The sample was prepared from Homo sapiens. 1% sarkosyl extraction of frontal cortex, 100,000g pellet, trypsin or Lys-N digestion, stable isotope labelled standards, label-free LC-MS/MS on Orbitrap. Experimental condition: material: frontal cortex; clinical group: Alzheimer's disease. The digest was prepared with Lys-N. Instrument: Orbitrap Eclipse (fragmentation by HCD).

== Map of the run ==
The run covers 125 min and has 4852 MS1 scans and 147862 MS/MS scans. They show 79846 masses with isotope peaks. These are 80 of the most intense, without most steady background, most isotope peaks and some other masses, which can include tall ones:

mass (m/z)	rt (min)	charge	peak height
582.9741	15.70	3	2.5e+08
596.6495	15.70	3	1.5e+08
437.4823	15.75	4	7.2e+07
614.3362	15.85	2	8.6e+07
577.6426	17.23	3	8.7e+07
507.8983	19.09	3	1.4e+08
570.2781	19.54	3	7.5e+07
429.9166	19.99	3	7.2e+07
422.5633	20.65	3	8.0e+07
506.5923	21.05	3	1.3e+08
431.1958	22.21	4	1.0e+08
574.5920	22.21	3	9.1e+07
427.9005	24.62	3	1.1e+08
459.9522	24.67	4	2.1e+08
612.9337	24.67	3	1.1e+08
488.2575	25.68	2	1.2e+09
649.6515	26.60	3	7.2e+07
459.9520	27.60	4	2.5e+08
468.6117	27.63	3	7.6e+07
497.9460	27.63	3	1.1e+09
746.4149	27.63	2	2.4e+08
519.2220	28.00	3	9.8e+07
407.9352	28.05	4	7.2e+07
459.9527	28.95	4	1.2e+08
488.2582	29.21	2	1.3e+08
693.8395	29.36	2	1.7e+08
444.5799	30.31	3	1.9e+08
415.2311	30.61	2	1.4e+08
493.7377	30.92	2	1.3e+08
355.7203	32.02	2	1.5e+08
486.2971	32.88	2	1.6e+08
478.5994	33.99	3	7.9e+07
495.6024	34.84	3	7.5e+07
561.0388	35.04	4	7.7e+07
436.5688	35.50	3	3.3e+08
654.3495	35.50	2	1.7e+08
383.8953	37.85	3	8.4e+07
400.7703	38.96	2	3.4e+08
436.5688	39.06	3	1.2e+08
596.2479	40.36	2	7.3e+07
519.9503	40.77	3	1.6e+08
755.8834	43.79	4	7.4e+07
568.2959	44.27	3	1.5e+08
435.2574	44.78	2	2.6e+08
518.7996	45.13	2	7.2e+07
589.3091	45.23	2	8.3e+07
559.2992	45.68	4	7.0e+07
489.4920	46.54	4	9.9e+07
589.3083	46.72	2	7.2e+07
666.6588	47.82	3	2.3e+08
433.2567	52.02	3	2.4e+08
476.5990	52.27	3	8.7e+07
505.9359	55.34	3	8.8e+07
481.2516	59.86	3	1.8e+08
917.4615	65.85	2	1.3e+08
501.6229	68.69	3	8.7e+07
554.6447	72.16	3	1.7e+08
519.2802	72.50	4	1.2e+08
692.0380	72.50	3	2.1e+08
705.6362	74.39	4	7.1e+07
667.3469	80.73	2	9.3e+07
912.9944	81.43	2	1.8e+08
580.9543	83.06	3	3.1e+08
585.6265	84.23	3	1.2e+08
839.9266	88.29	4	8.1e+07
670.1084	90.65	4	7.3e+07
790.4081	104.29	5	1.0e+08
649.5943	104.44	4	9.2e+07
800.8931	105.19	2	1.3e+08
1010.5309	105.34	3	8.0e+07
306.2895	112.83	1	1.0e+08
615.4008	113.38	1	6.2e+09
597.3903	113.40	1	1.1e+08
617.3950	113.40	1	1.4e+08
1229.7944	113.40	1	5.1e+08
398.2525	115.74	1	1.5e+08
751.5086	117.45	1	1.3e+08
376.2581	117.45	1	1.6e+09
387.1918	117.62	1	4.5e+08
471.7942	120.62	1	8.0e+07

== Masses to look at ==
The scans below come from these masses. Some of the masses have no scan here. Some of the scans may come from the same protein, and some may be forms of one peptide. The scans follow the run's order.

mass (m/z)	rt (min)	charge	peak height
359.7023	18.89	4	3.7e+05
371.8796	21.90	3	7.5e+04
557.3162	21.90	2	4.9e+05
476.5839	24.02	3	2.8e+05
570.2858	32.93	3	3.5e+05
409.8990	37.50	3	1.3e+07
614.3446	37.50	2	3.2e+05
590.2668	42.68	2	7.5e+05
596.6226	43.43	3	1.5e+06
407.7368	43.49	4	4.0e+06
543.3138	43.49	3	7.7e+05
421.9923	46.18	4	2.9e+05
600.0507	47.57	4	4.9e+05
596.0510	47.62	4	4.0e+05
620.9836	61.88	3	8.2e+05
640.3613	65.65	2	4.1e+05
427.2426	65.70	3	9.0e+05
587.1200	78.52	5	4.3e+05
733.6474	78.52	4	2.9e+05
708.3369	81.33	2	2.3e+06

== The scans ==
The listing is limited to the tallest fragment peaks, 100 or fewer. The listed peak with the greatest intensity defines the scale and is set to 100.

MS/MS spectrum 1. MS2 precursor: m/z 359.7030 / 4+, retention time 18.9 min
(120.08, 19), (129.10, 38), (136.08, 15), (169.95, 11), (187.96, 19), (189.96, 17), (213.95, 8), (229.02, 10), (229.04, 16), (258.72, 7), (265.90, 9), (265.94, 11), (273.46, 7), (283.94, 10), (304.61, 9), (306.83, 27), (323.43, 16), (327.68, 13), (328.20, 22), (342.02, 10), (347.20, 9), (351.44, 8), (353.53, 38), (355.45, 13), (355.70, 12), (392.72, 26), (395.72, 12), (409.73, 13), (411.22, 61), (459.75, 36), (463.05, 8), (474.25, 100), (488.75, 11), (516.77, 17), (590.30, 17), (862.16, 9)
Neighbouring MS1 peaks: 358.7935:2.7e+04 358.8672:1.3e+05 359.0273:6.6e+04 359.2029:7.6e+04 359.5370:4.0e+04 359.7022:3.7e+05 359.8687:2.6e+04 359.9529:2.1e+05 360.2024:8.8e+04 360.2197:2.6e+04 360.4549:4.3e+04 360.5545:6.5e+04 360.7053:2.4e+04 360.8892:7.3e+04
Peak identities: y(7)++ at 411.22 | y(8)++ +P at 459.75 | y(8)+++ at 306.83 | y(10)++ +GG at 516.77 | y(11)++ +F at 590.30 | y(12)++++ +K at 327.68 | b(2)++ +KK at 129.10 | prec-NH3++++ at 355.45 | Imm-F at 120.08 | Imm-Y at 136.08 | prec-NH3++++ iso1 at 355.70
Candidate: KKFGGPGARARYQ
How sure: 0.90
From: Small ribosomal subunit protein uS9 (RPS16, P62249)

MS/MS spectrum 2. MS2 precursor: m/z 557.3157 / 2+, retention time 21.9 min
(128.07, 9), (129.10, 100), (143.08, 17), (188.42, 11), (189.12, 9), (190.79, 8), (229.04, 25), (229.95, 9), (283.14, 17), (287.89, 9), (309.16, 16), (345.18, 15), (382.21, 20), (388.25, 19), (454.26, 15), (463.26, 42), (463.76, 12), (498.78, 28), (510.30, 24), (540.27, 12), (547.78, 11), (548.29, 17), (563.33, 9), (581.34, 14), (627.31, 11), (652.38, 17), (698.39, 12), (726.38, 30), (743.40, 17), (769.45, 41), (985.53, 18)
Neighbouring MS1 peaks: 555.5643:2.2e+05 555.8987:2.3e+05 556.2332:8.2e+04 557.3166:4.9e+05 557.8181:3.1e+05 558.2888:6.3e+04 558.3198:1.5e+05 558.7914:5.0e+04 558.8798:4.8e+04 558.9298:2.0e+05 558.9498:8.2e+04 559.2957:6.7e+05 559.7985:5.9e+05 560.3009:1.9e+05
Peak identities: y(2)+ +AV at 189.12 | y(4)+ +KA at 388.25 | y(8)+ at 769.45 | y(10)+ +SE at 985.53 | b(3)+ +KSE at 345.18 | b(6)+ +PGQ at 627.31 | b(7)+ +V at 726.38 | b(9)++ +KA at 463.26 | b(10)++ +A at 498.78 | b(9)-H2O++ at 454.26 | a(7)+ at 698.39 | internal PGQ at 283.14 | internal PGQV at 382.21 | internal PGQVK at 510.30 | internal PGQVKA at 581.34
Candidate: KSEPGQVKAAV
How sure: 0.99
From: Aldo-keto reductase family 1 member A1 (AKR1A1, P14550)

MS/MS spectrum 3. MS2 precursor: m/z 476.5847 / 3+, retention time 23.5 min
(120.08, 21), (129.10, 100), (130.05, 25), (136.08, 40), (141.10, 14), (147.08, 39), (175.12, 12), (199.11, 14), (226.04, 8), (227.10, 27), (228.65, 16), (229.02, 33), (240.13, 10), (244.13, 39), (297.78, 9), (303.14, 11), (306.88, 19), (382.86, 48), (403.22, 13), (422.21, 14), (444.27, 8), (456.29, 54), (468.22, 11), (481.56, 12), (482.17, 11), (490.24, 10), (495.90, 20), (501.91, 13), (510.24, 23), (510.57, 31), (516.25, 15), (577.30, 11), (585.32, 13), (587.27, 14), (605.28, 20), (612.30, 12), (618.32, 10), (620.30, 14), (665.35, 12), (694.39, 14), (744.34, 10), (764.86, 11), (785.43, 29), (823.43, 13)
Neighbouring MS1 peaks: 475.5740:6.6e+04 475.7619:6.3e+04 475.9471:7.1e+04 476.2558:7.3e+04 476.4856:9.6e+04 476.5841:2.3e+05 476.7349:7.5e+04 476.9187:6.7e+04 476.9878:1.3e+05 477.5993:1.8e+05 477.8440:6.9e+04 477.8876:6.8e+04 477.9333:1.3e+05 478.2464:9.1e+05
Peak identities: y(1)+ +R at 175.12 | y(4)+ +PAL at 456.29 | y(4)++ at 228.65 | b(3)+ +KHH at 403.22 | b(6)+ +PED at 744.34 | b(7)++ +V at 422.21 | b(11)-H2O++ at 618.32
Candidate: KHHPEDVEPALR
How sure: 0.90
From: Aldo-keto reductase family 1 member A1 (AKR1A1, P14550)

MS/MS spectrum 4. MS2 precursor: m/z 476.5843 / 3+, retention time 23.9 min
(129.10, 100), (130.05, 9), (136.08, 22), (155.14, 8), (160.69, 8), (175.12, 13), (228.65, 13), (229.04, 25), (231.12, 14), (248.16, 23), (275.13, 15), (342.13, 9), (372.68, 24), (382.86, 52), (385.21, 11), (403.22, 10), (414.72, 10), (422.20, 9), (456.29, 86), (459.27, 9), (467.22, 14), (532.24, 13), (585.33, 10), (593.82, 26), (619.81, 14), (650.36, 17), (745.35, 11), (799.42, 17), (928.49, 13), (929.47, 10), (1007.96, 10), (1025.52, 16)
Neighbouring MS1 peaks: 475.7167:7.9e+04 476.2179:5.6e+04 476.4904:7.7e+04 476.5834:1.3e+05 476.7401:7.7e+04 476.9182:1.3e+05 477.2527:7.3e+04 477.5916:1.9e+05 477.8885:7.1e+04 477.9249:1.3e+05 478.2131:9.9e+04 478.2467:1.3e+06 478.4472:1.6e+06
The same precursor as scan 3 and at about the same time. Shared peaks include scan 3's b(3)+, y(1)+, y(4)+ and y(4)++.
Peak identities: y(1)+ +R at 175.12 | y(4)+ +PAL at 456.29 | y(4)++ at 228.65 | y(5)+ +E at 585.33 | y(7)+ +DV at 799.42 | y(8)+ +E at 928.49 | y(9)+ +P at 1025.52 | b(3)+ +KHH at 403.22 | b(6)++ +PED at 372.68 | b(3)-H2O+ at 385.21 | internal PED at 342.13
Candidate: KHHPEDVEPALR
How sure: 0.99
From: Aldo-keto reductase family 1 member A1 (AKR1A1, P14550)

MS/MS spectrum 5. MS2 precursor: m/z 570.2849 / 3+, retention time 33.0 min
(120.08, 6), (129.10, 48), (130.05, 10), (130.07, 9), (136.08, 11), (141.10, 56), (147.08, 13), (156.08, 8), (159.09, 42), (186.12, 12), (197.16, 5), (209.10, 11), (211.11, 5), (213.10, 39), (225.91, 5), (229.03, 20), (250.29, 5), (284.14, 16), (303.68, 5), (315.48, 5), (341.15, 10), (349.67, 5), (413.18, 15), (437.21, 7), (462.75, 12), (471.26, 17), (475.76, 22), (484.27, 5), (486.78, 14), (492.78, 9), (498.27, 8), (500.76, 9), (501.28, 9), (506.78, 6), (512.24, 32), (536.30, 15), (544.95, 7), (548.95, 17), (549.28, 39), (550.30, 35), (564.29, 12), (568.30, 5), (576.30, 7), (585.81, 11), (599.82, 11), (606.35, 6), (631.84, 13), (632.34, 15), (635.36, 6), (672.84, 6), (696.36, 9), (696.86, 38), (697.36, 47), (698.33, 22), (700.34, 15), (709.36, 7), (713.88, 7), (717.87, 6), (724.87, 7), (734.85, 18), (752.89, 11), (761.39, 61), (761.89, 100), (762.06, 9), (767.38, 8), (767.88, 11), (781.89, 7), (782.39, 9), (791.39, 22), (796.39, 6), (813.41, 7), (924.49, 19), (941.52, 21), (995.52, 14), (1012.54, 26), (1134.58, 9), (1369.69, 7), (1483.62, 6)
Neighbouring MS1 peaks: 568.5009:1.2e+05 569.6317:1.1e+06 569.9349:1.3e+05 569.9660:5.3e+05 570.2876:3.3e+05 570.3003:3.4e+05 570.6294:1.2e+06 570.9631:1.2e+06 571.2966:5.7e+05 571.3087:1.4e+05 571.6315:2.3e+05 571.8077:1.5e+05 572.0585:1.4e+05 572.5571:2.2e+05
Peak identities: y(1)+ +Q at 147.08 | b(2)+ +KG at 186.12 | b(9)++ at 500.76 | b(10)++ +V at 550.30 | b(11)++ +Y at 631.84 | b(12)++ +E at 696.36 | b(13)++ +G at 724.87 | b(14)++ +N at 781.89 | y(1)-NH3+ at 130.05 | b(3)-H2O++ at 141.10 | Imm-Y at 136.08 | b(14)++ iso1 at 782.39
Candidate: KGIQTGRC[Carbamidomethyl]VVYEGNQ
How sure: 0.99
From: P2X purinoceptor 7 (P2RX7, Q99572)
Apparently also in the isolation window: KIVRASNGDAWVEAHG [z=3] - y(2)+ at 213.10 | y(3)+ at 284.14 | y(4)+ at 413.18 | y(5)+ at 512.24 | y(6)+ at 698.33 | b(9)+ at 941.52

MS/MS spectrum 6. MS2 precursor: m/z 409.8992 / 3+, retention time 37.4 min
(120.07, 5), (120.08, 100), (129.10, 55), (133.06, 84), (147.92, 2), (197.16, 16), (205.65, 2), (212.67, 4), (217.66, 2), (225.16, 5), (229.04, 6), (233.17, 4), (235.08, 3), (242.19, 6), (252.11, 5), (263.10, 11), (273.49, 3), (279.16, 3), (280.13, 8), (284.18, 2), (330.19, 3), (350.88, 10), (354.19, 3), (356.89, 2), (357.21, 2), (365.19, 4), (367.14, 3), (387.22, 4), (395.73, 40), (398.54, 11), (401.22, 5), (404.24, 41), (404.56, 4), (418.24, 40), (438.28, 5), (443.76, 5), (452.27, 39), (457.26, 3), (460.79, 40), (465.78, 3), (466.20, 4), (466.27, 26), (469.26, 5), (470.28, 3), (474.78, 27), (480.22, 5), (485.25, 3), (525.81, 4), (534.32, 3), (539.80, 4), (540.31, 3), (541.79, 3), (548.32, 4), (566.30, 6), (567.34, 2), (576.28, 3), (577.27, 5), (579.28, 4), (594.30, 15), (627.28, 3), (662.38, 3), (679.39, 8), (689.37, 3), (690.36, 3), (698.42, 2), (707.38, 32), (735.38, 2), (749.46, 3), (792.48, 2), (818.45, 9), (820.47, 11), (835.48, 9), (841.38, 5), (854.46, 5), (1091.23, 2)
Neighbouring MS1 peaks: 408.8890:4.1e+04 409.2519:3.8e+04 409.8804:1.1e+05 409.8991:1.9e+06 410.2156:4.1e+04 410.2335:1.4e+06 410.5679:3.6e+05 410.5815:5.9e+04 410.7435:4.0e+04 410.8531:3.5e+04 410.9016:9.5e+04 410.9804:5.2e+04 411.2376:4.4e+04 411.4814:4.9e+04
Peak identities: y(1)+ +N at 133.06 | y(2)+ +F at 280.13 | b(2)+ +KI at 242.19 | b(6)+ at 698.42 | b(7)+ +H at 835.48 | b(7)++ at 418.24 | b(8)++ +L at 474.78 | b(9)++ +F at 548.32 | y(2)-NH3+ at 263.10 | y(5)-NH3+ at 627.28 | y(7)-NH3+ at 841.38 | y(8)-NH3++ at 485.25 | y(9)-NH3++ at 541.79 | b(2)-NH3+ at 225.16 | b(5)-NH3++ at 284.18 | b(7)-NH3+ at 818.45 | b(8)-H2O++ at 465.78 | b(8)-NH3++ at 466.27 | b(9)-NH3++ at 539.80 | internal NH at 252.11 | internal NHL at 365.19 | internal DNH at 367.14 | internal VDNH at 466.20 | internal DNHL at 480.22 | Imm-F at 120.08
Candidate: KIKVDNHLFN
How sure: 0.99
From: Phosphatidylinositol 5-phosphate 4-kinase type-2 alpha (PIP4K2A, P48426) (or a close relative)

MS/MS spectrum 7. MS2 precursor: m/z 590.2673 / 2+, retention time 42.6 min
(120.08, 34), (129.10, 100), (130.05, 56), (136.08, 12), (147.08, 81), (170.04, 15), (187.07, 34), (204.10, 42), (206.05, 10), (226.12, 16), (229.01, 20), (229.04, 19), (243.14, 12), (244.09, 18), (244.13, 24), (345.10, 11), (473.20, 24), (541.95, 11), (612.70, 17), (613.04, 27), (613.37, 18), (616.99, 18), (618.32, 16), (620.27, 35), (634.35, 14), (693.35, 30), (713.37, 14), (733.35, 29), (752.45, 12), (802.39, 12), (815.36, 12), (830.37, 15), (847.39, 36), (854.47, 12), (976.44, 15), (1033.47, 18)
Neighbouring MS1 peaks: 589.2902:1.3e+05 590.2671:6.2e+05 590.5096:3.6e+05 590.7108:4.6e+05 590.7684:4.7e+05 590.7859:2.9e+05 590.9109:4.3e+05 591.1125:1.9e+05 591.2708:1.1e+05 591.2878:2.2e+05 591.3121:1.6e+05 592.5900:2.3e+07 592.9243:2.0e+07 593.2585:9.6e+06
Peak identities: y(1)+ +Q at 147.08 | y(2)+ +G at 204.10 | b(2)+ +KD at 244.13 | b(4)+ +ND at 473.20 | b(5)+ +F at 620.27 | b(6)+ +I at 733.35 | b(7)+ +N at 847.39 | b(8)+ +E at 976.44 | y(1)-NH3+ at 130.05 | y(2)-NH3+ at 187.07 | b(2)-H2O+ at 226.12 | b(7)-NH3+ at 830.37 | internal NE at 244.09 | internal DND at 345.10 | Imm-F at 120.08
Candidate: KDNDFINEGQ
How sure: 0.50
Lower-ranked matches: KDNDFLNEGQ (0.50)
Mass alone cannot separate the I and L versions.
From: Phosphatidylinositol 5-phosphate 4-kinase type-2 alpha (PIP4K2A, P48426) (or a close relative)

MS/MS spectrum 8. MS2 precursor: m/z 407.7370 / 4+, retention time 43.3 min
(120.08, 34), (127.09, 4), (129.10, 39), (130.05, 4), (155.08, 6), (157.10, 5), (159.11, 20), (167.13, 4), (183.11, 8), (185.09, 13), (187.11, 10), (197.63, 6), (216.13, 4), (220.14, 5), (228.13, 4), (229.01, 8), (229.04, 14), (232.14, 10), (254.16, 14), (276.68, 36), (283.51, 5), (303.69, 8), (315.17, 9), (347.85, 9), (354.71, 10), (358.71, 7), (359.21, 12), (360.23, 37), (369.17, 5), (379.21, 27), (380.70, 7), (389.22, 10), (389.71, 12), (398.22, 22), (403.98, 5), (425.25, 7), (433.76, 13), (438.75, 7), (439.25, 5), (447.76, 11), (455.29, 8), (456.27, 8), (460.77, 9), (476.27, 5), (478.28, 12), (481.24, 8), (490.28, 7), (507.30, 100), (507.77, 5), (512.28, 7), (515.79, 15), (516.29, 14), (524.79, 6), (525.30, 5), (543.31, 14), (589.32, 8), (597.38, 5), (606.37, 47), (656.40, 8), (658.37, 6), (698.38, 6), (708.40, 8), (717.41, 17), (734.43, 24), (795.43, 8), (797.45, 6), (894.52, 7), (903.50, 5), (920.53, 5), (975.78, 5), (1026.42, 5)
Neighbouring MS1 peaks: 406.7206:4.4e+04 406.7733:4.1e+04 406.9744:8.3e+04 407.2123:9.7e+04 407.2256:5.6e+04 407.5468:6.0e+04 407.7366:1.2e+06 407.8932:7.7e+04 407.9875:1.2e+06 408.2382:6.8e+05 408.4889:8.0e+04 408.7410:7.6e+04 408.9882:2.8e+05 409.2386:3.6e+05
Peak identities: y(3)+ +GRK at 360.23 | y(4)+ +F at 507.30 | y(4)++ at 254.16 | y(5)+ +V at 606.37 | y(5)++ at 303.69 | y(6)+ +Q at 734.43 | y(8)+ +SV at 920.53 | y(8)++ at 460.77 | y(9)++ +Q at 524.79 | y(12)++ +GPL at 658.37 | y(12)+++ at 439.25 | b(2)+ +PS at 185.09 | b(3)++ +K at 157.10 | b(7)+ at 708.40 | b(7)++ at 354.71 | b(8)+ +S at 795.43 | b(8)++ at 398.22 | b(9)+ +V at 894.52 | b(9)++ at 447.76 | y(1)-H2O+ at 129.10 | y(4)-NH3+ at 490.28 | y(6)-NH3+ at 717.41 | y(6)-NH3++ at 359.21 | y(8)-NH3+ at 903.50 | y(9)-H2O++ at 515.79 | y(9)-NH3++ at 516.29 | b(8)-H2O++ at 389.22 | b(8)-NH3++ at 389.71 | b(9)-H2O++ at 438.75 | prec+++ at 543.31 | internal GP-CO at 127.09 | internal GP at 155.08 | internal SV-CO at 159.11 | internal SV at 187.11 | internal SK at 216.13 | internal VQ at 228.13 | internal QSV at 315.17 | internal PLQSV at 525.30 | Imm-F at 120.08
Candidate: PSKGPLQSVQVFGRK
How sure: 0.99
From: Small ribosomal subunit protein uS9 (RPS16, P62249)

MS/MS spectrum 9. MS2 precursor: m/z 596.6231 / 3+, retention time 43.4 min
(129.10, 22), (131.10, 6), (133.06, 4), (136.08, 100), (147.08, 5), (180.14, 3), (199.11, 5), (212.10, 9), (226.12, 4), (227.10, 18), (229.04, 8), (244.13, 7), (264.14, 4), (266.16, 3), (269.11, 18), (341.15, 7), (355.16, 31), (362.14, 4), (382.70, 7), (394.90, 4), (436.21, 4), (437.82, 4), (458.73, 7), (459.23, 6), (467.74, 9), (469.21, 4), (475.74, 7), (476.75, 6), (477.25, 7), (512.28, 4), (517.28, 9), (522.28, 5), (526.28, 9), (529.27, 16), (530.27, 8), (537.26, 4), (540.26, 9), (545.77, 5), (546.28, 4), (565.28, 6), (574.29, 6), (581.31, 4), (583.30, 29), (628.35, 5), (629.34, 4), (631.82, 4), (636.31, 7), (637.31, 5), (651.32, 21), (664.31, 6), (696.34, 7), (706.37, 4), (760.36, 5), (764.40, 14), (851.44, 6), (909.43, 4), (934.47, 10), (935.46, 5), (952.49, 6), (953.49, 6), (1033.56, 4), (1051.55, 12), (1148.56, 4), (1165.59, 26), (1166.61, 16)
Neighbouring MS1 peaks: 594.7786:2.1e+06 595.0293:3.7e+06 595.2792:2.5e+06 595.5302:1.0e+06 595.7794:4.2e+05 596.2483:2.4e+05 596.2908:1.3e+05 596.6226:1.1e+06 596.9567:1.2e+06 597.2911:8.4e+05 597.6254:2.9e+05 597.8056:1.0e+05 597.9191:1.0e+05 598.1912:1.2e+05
Peak identities: y(2)+ +YS at 269.11 | b(2)+ +KH at 266.16 | b(6)+ at 522.28 | b(7)+ +E at 651.32 | b(8)+ +I at 764.40 | b(8)++ at 382.70 | b(9)+ +S at 851.44 | b(10)+ +T at 952.49 | b(10)++ at 476.75 | b(11)+ +V at 1051.55 | b(11)++ at 526.28 | b(12)+ +N at 1165.59 | b(12)++ at 583.30 | b(13)++ +P at 631.82 | b(14)++ +E at 696.34 | b(15)++ +Q at 760.36 | b(10)-H2O+ at 934.47 | b(10)-NH3+ at 935.46 | b(10)-H2O++ at 467.74 | b(11)-H2O+ at 1033.56 | b(11)-H2O++ at 517.28 | b(12)-NH3+ at 1148.56 | b(12)-H2O++ at 574.29 | internal PE-CO at 199.11 | internal NP at 212.10 | internal PE at 227.10 | internal NPE at 341.15 | internal PEQ at 355.16 | Imm-Y at 136.08 | b(10)++ iso1 at 477.25 | b(10)+ iso1 at 953.49
Candidate: KHGAGAEISTVNPEQYS
How sure: 0.99
From: Phosphatidylinositol 5-phosphate 4-kinase type-2 alpha (PIP4K2A, P48426) (or a close relative)

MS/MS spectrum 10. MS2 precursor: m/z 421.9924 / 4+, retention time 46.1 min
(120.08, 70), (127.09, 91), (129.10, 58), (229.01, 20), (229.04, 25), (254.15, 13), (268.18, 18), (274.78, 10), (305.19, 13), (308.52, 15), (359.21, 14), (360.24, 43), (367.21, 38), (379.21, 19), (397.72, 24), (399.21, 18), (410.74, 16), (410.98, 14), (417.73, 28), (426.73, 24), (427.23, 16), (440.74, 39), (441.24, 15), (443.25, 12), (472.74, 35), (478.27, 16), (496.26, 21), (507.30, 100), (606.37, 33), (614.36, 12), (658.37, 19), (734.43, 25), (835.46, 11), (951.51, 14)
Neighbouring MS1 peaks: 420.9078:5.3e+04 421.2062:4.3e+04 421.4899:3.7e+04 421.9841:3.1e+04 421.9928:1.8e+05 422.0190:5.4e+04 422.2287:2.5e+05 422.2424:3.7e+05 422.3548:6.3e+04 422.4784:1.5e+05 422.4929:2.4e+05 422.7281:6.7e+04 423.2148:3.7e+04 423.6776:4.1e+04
Relative to scan 8, the neutral mass is about 57.02 Da heavier. Recurring here: scan 8's y(3)+, y(4)+, y(4)++, y(5)+, y(6)+ and y(12)++. Shifted by that mass, divided by the ion's charge: that scan's b(8)++ to 426.73.
Peak identities: y(3)+ +GRK at 360.24 | y(4)+ +F at 507.30 | y(4)++ at 254.15 | y(5)+ +V at 606.37 | y(6)+ +Q at 734.43 | y(12)++ at 658.37 | b(4)+ at 427.23 | b(8)++ at 426.73 | b(9)+ +V at 951.51 | y(1)-H2O+ at 129.10 | y(6)-NH3++ at 359.21 | a(1)+ at 127.09 | prec-NH3++++ at 417.73 | Imm-F at 120.08
Candidate: [Carbamidomethyl]-PSKGPLQSVQVFGRK
How sure: 0.65
Lower-ranked matches: PSK[Carbamidomethyl]GPLQSVQVFGRK (0.05)
The fragments leave the site open.
From: Small ribosomal subunit protein uS9 (RPS16, P62249), if the peptide is right

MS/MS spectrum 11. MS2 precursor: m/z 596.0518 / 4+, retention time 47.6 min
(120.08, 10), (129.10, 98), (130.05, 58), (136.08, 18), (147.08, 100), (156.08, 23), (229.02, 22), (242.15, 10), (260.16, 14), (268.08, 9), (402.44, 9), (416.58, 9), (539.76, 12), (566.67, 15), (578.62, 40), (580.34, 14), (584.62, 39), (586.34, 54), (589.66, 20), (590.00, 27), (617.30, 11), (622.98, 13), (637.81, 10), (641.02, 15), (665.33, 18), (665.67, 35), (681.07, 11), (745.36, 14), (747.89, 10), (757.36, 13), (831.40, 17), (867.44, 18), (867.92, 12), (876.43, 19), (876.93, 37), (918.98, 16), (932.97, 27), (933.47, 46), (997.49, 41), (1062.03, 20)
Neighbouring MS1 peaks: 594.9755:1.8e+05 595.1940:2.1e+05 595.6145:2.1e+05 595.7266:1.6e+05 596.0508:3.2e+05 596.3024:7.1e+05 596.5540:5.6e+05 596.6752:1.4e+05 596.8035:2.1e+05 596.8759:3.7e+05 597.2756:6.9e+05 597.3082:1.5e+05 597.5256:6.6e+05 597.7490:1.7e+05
Peak identities: y(1)+ +Q at 147.08 | y(2)+ +L at 260.16 | b(7)+ at 831.40 | b(15)++ at 876.43 | b(15)+++ at 584.62 | b(16)++ +L at 932.97 | b(17)++ +E at 997.49 | b(17)+++ at 665.33 | y(1)-NH3+ at 130.05 | y(2)-H2O+ at 242.15 | b(2)-H2O++ at 120.08 | b(15)-NH3++ at 867.92 | b(17)+++ iso1 at 665.67 | b(15)++ iso1 at 876.93 | b(16)++ iso1 at 933.47
Candidate: KQTMQVDEHARPQTTLEQLQ
How sure: 0.90
From: 3-ketoacyl-CoA thiolase, mitochondrial (ACAA2, P42765)

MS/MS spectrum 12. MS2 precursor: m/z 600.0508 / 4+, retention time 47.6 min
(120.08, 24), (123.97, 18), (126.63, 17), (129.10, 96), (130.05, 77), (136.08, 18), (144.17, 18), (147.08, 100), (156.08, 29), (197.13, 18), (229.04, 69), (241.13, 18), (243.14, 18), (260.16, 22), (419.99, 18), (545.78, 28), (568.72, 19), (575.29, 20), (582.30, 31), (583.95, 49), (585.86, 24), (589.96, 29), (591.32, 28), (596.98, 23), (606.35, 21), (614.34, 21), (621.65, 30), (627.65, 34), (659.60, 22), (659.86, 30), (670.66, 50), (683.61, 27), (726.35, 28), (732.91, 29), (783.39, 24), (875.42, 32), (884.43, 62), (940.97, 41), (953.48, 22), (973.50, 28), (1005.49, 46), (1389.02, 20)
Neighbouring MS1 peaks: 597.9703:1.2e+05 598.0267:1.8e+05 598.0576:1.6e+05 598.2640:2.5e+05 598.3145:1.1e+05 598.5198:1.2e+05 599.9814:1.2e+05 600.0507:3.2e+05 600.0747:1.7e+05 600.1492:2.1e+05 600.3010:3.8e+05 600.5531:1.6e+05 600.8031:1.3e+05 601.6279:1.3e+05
Compared with scan 11, this peptide measures about 16.00 Da heavier. Shared peaks include scan 11's y(1)+ and y(2)+. Moved by the same mass, divided by the ion's charge: scan 11's b(15)++ to 884.43, b(15)+++ to 589.96, b(16)++ to 940.97, b(17)++ to 1005.49, b(17)+++ to 670.66.
Peak identities: y(1)+ +Q at 147.08 | y(2)+ +L at 260.16 | b(13)++ at 783.39 | b(15)++ +TT at 884.43 | b(15)+++ at 589.96 | b(16)++ +L at 940.97 | b(16)+++ at 627.65 | b(17)++ +E at 1005.49 | b(17)+++ at 670.66 | y(1)-NH3+ at 130.05 | y(2)-NH3+ at 243.14 | b(2)-H2O++ at 120.08 | b(15)-H2O++ at 875.42
Candidate: KQTM[Oxidation]QVDEHARPQTTLEQLQ
How sure: 0.90
From: 3-ketoacyl-CoA thiolase, mitochondrial (ACAA2, P42765)

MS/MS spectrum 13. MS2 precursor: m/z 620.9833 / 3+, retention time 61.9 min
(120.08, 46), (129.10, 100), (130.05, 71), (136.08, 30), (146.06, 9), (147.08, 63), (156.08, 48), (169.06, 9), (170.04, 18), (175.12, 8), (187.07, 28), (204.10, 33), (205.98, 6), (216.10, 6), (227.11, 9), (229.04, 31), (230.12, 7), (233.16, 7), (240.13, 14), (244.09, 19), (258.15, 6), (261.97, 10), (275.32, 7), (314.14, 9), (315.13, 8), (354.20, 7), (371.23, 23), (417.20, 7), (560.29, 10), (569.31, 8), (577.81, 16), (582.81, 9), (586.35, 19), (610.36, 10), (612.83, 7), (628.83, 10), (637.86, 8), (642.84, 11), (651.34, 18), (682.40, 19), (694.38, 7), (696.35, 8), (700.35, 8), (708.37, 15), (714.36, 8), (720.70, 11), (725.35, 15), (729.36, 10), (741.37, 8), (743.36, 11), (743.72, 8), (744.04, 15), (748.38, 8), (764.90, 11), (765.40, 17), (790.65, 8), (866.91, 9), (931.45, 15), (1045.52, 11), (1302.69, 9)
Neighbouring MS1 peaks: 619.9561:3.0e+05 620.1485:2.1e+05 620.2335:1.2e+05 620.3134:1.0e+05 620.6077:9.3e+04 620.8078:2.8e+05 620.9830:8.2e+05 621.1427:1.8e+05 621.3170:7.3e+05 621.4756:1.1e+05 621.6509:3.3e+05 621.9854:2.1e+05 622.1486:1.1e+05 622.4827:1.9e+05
Peak identities: y(1)+ +Q at 147.08 | y(2)+ +G at 204.10 | b(2)+ +KE at 258.15 | b(3)+ +L at 371.23 | b(10)++ at 577.81 | b(11)++ +F at 651.34 | b(13)++ +IN at 764.90 | y(1)-NH3+ at 130.05 | y(2)-NH3+ at 187.07 | b(2)-H2O+ at 240.13 | b(3)-NH3+ at 354.20 | Imm-F at 120.08 | b(13)++ iso1 at 765.40
Candidate: KELPTLKDNDFINEGQ
How sure: 0.99
From: Phosphatidylinositol 5-phosphate 4-kinase type-2 alpha (PIP4K2A, P48426)

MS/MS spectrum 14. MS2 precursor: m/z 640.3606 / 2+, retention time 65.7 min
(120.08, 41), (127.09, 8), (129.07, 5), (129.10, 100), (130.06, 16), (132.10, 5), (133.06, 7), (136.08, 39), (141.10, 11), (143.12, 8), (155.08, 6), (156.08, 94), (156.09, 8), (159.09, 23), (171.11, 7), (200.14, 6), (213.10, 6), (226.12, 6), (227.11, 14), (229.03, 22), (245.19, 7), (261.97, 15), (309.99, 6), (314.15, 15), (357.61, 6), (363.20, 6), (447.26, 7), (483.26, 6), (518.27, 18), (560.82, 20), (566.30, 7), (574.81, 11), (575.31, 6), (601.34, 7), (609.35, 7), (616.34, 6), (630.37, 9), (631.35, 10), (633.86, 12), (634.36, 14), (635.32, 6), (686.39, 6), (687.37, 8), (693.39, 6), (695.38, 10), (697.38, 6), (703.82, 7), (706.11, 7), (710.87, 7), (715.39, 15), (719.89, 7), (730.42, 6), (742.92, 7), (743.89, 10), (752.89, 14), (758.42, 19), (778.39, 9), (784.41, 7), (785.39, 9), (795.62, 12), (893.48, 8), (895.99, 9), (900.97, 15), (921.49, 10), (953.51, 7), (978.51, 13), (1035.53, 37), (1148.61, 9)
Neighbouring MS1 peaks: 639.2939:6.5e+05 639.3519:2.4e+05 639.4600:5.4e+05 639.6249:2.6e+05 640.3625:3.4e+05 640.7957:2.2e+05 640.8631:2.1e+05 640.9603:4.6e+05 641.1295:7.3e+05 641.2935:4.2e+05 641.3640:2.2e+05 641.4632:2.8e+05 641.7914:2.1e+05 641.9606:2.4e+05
Peak identities: y(1)+ +L at 132.10 | y(2)+ +L at 245.19 | b(5)+ at 630.37 | b(7)+ +GA at 758.42 | b(8)+ +Y at 921.49 | b(9)+ +G at 978.51 | b(10)+ +G at 1035.53 | b(10)++ at 518.27 | b(11)+ +L at 1148.61 | b(11)++ at 574.81 | b(11)-NH3++ at 566.30 | prec-H2O++ at 631.35 | Imm-F at 120.08 | Imm-Y at 136.08
Candidate: KRTPFGAYGGLL
How sure: 0.99
From: 3-ketoacyl-CoA thiolase, mitochondrial (ACAA2, P42765)

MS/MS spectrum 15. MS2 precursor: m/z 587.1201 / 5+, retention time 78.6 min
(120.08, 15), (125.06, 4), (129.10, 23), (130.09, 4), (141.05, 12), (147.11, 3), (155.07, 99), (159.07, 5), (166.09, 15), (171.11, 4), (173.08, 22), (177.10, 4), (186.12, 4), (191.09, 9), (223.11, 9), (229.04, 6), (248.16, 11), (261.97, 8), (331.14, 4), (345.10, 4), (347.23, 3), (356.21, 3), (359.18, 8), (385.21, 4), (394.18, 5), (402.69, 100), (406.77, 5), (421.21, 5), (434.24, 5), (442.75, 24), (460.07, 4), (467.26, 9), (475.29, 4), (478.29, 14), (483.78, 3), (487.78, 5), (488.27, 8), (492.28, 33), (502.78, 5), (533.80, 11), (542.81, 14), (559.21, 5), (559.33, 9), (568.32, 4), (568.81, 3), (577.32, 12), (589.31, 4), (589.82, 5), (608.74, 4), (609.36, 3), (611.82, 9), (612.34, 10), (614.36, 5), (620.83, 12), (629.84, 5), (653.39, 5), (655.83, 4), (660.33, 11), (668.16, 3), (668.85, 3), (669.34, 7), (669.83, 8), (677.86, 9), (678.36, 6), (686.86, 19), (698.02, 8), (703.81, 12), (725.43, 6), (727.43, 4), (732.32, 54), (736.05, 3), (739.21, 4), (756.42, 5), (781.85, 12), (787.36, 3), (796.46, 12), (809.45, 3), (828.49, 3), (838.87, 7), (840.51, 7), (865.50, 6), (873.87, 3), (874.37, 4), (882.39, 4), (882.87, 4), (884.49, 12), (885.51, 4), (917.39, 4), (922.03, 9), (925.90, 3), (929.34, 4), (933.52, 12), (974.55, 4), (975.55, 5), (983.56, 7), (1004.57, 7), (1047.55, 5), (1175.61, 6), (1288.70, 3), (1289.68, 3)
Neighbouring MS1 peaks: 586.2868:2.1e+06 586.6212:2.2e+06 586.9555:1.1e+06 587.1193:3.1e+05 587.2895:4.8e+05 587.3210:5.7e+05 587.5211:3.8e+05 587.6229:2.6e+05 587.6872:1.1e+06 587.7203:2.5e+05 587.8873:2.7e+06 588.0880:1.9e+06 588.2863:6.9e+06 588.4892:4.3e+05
Peak identities: y(6)++ at 402.69 | y(16)+++ at 660.33 | y(17)+++ +I at 698.02 | b(5)+ at 614.36 | b(6)+ +I at 727.43 | b(7)+ +L at 840.51 | b(14)++ at 865.50 | b(14)+++ at 577.32 | b(15)++ +L at 922.03 | y(6)-NH3+ at 787.36 | y(6)-NH3++ at 394.18
Candidate: KEIKDILIQYDRTLLVADPRRC[Carbamidomethyl]ES
How sure: 0.90
From: Small ribosomal subunit protein uS9 (RPS16, P62249)

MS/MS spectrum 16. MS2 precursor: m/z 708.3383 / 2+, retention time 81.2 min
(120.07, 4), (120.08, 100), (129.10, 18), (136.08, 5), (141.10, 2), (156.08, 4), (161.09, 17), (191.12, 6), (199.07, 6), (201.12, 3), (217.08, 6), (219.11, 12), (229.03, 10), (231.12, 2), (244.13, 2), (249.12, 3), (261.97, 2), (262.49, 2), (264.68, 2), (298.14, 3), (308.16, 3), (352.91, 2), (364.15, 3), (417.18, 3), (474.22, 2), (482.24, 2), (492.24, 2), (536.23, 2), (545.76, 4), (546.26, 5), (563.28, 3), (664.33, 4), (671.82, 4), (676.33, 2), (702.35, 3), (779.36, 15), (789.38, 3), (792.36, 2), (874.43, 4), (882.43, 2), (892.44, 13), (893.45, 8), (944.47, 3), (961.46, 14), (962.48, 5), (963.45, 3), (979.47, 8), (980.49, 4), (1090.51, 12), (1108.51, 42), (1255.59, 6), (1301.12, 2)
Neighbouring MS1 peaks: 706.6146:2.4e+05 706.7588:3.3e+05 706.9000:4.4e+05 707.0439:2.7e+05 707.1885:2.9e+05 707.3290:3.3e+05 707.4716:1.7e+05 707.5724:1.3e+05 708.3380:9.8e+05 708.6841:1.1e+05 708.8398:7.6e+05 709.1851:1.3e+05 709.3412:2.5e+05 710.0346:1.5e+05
Peak identities: y(2)+ +AA at 161.09 | y(3)+ +F at 308.16 | b(2)+ +KD at 244.13 | b(4)+ +FT at 492.24 | b(5)+ +A at 563.28 | b(6)+ +T at 664.33 | b(7)+ +D at 779.36 | b(8)+ +L at 892.44 | b(9)+ +S at 979.47 | b(10)+ +E at 1108.51 | b(11)+ +F at 1255.59 | b(5)-NH3+ at 546.26 | b(8)-H2O+ at 874.43 | b(9)-H2O+ at 961.46 | b(10)-H2O+ at 1090.51 | b(10)-H2O++ at 545.76 | internal FA-CO at 191.12 | internal TD-H2O at 199.07 | internal LS at 201.12 | internal TD at 217.08 | internal FA at 219.11 | internal FT at 249.12 | internal DFT at 364.15 | Imm-F at 120.08
Candidate: KDFTATDLSEFAA
How sure: 0.99
From: 3-ketoacyl-CoA thiolase, mitochondrial (ACAA2, P42765)

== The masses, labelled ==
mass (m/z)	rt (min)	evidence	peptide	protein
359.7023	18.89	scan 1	KKFGGPGARARYQ	RPS16
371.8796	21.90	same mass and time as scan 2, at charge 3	KSEPGQVKAAV	AKR1A1
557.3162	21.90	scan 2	KSEPGQVKAAV	AKR1A1
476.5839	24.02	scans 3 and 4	KHHPEDVEPALR	AKR1A1
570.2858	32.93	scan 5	KGIQTGRC[Carbamidomethyl]VVYEGNQ	P2RX7
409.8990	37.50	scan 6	KIKVDNHLFN	PIP4K2A (or a close relative)
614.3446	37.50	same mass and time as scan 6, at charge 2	KIKVDNHLFN	PIP4K2A (or a close relative)
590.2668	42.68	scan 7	KDNDFINEGQ (I or L uncertain)	PIP4K2A (or a close relative)
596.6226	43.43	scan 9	KHGAGAEISTVNPEQYS	PIP4K2A (or a close relative)
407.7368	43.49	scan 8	PSKGPLQSVQVFGRK	RPS16
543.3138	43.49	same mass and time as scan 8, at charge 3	PSKGPLQSVQVFGRK	RPS16
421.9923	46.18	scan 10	[Carbamidomethyl]-PSKGPLQSVQVFGRK (uncertain)	RPS16, if the peptide is right
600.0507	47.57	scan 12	KQTM[Oxidation]QVDEHARPQTTLEQLQ	ACAA2
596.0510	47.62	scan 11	KQTMQVDEHARPQTTLEQLQ	ACAA2
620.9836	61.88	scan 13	KELPTLKDNDFINEGQ	PIP4K2A
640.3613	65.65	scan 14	KRTPFGAYGGLL	ACAA2
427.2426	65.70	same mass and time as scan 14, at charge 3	KRTPFGAYGGLL	ACAA2
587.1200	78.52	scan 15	KEIKDILIQYDRTLLVADPRRC[Carbamidomethyl]ES	RPS16
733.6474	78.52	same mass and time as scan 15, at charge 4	KEIKDILIQYDRTLLVADPRRC[Carbamidomethyl]ES	RPS16
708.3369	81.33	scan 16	KDFTATDLSEFAA	ACAA2

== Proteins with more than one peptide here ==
- Scans 1, 8 and 15: 3 peptides of Small ribosomal subunit protein uS9 (RPS16, P62249). These scans cover residues 2-16 and 106-142 of its 146 residues. Scan 10 may belong here too.
- Scans 2, 3 and 4: 2 peptides of Aldo-keto reductase family 1 member A1 (AKR1A1, P14550). These scans cover residues 23-33 and 85-96 of its 325 residues.
- Scans 6, 7, 9 and 13: 4 peptides of Phosphatidylinositol 5-phosphate 4-kinase type-2 alpha (PIP4K2A, P48426). These scans cover residues 71-80, 228-243 and 378-394 of its 406 residues. 3 of the peptides could also come from a close relative.
- Scans 11, 12, 14 and 16: 3 peptides of 3-ketoacyl-CoA thiolase, mitochondrial (ACAA2, P42765). These scans cover residues 13-37 and 214-233 of its 397 residues.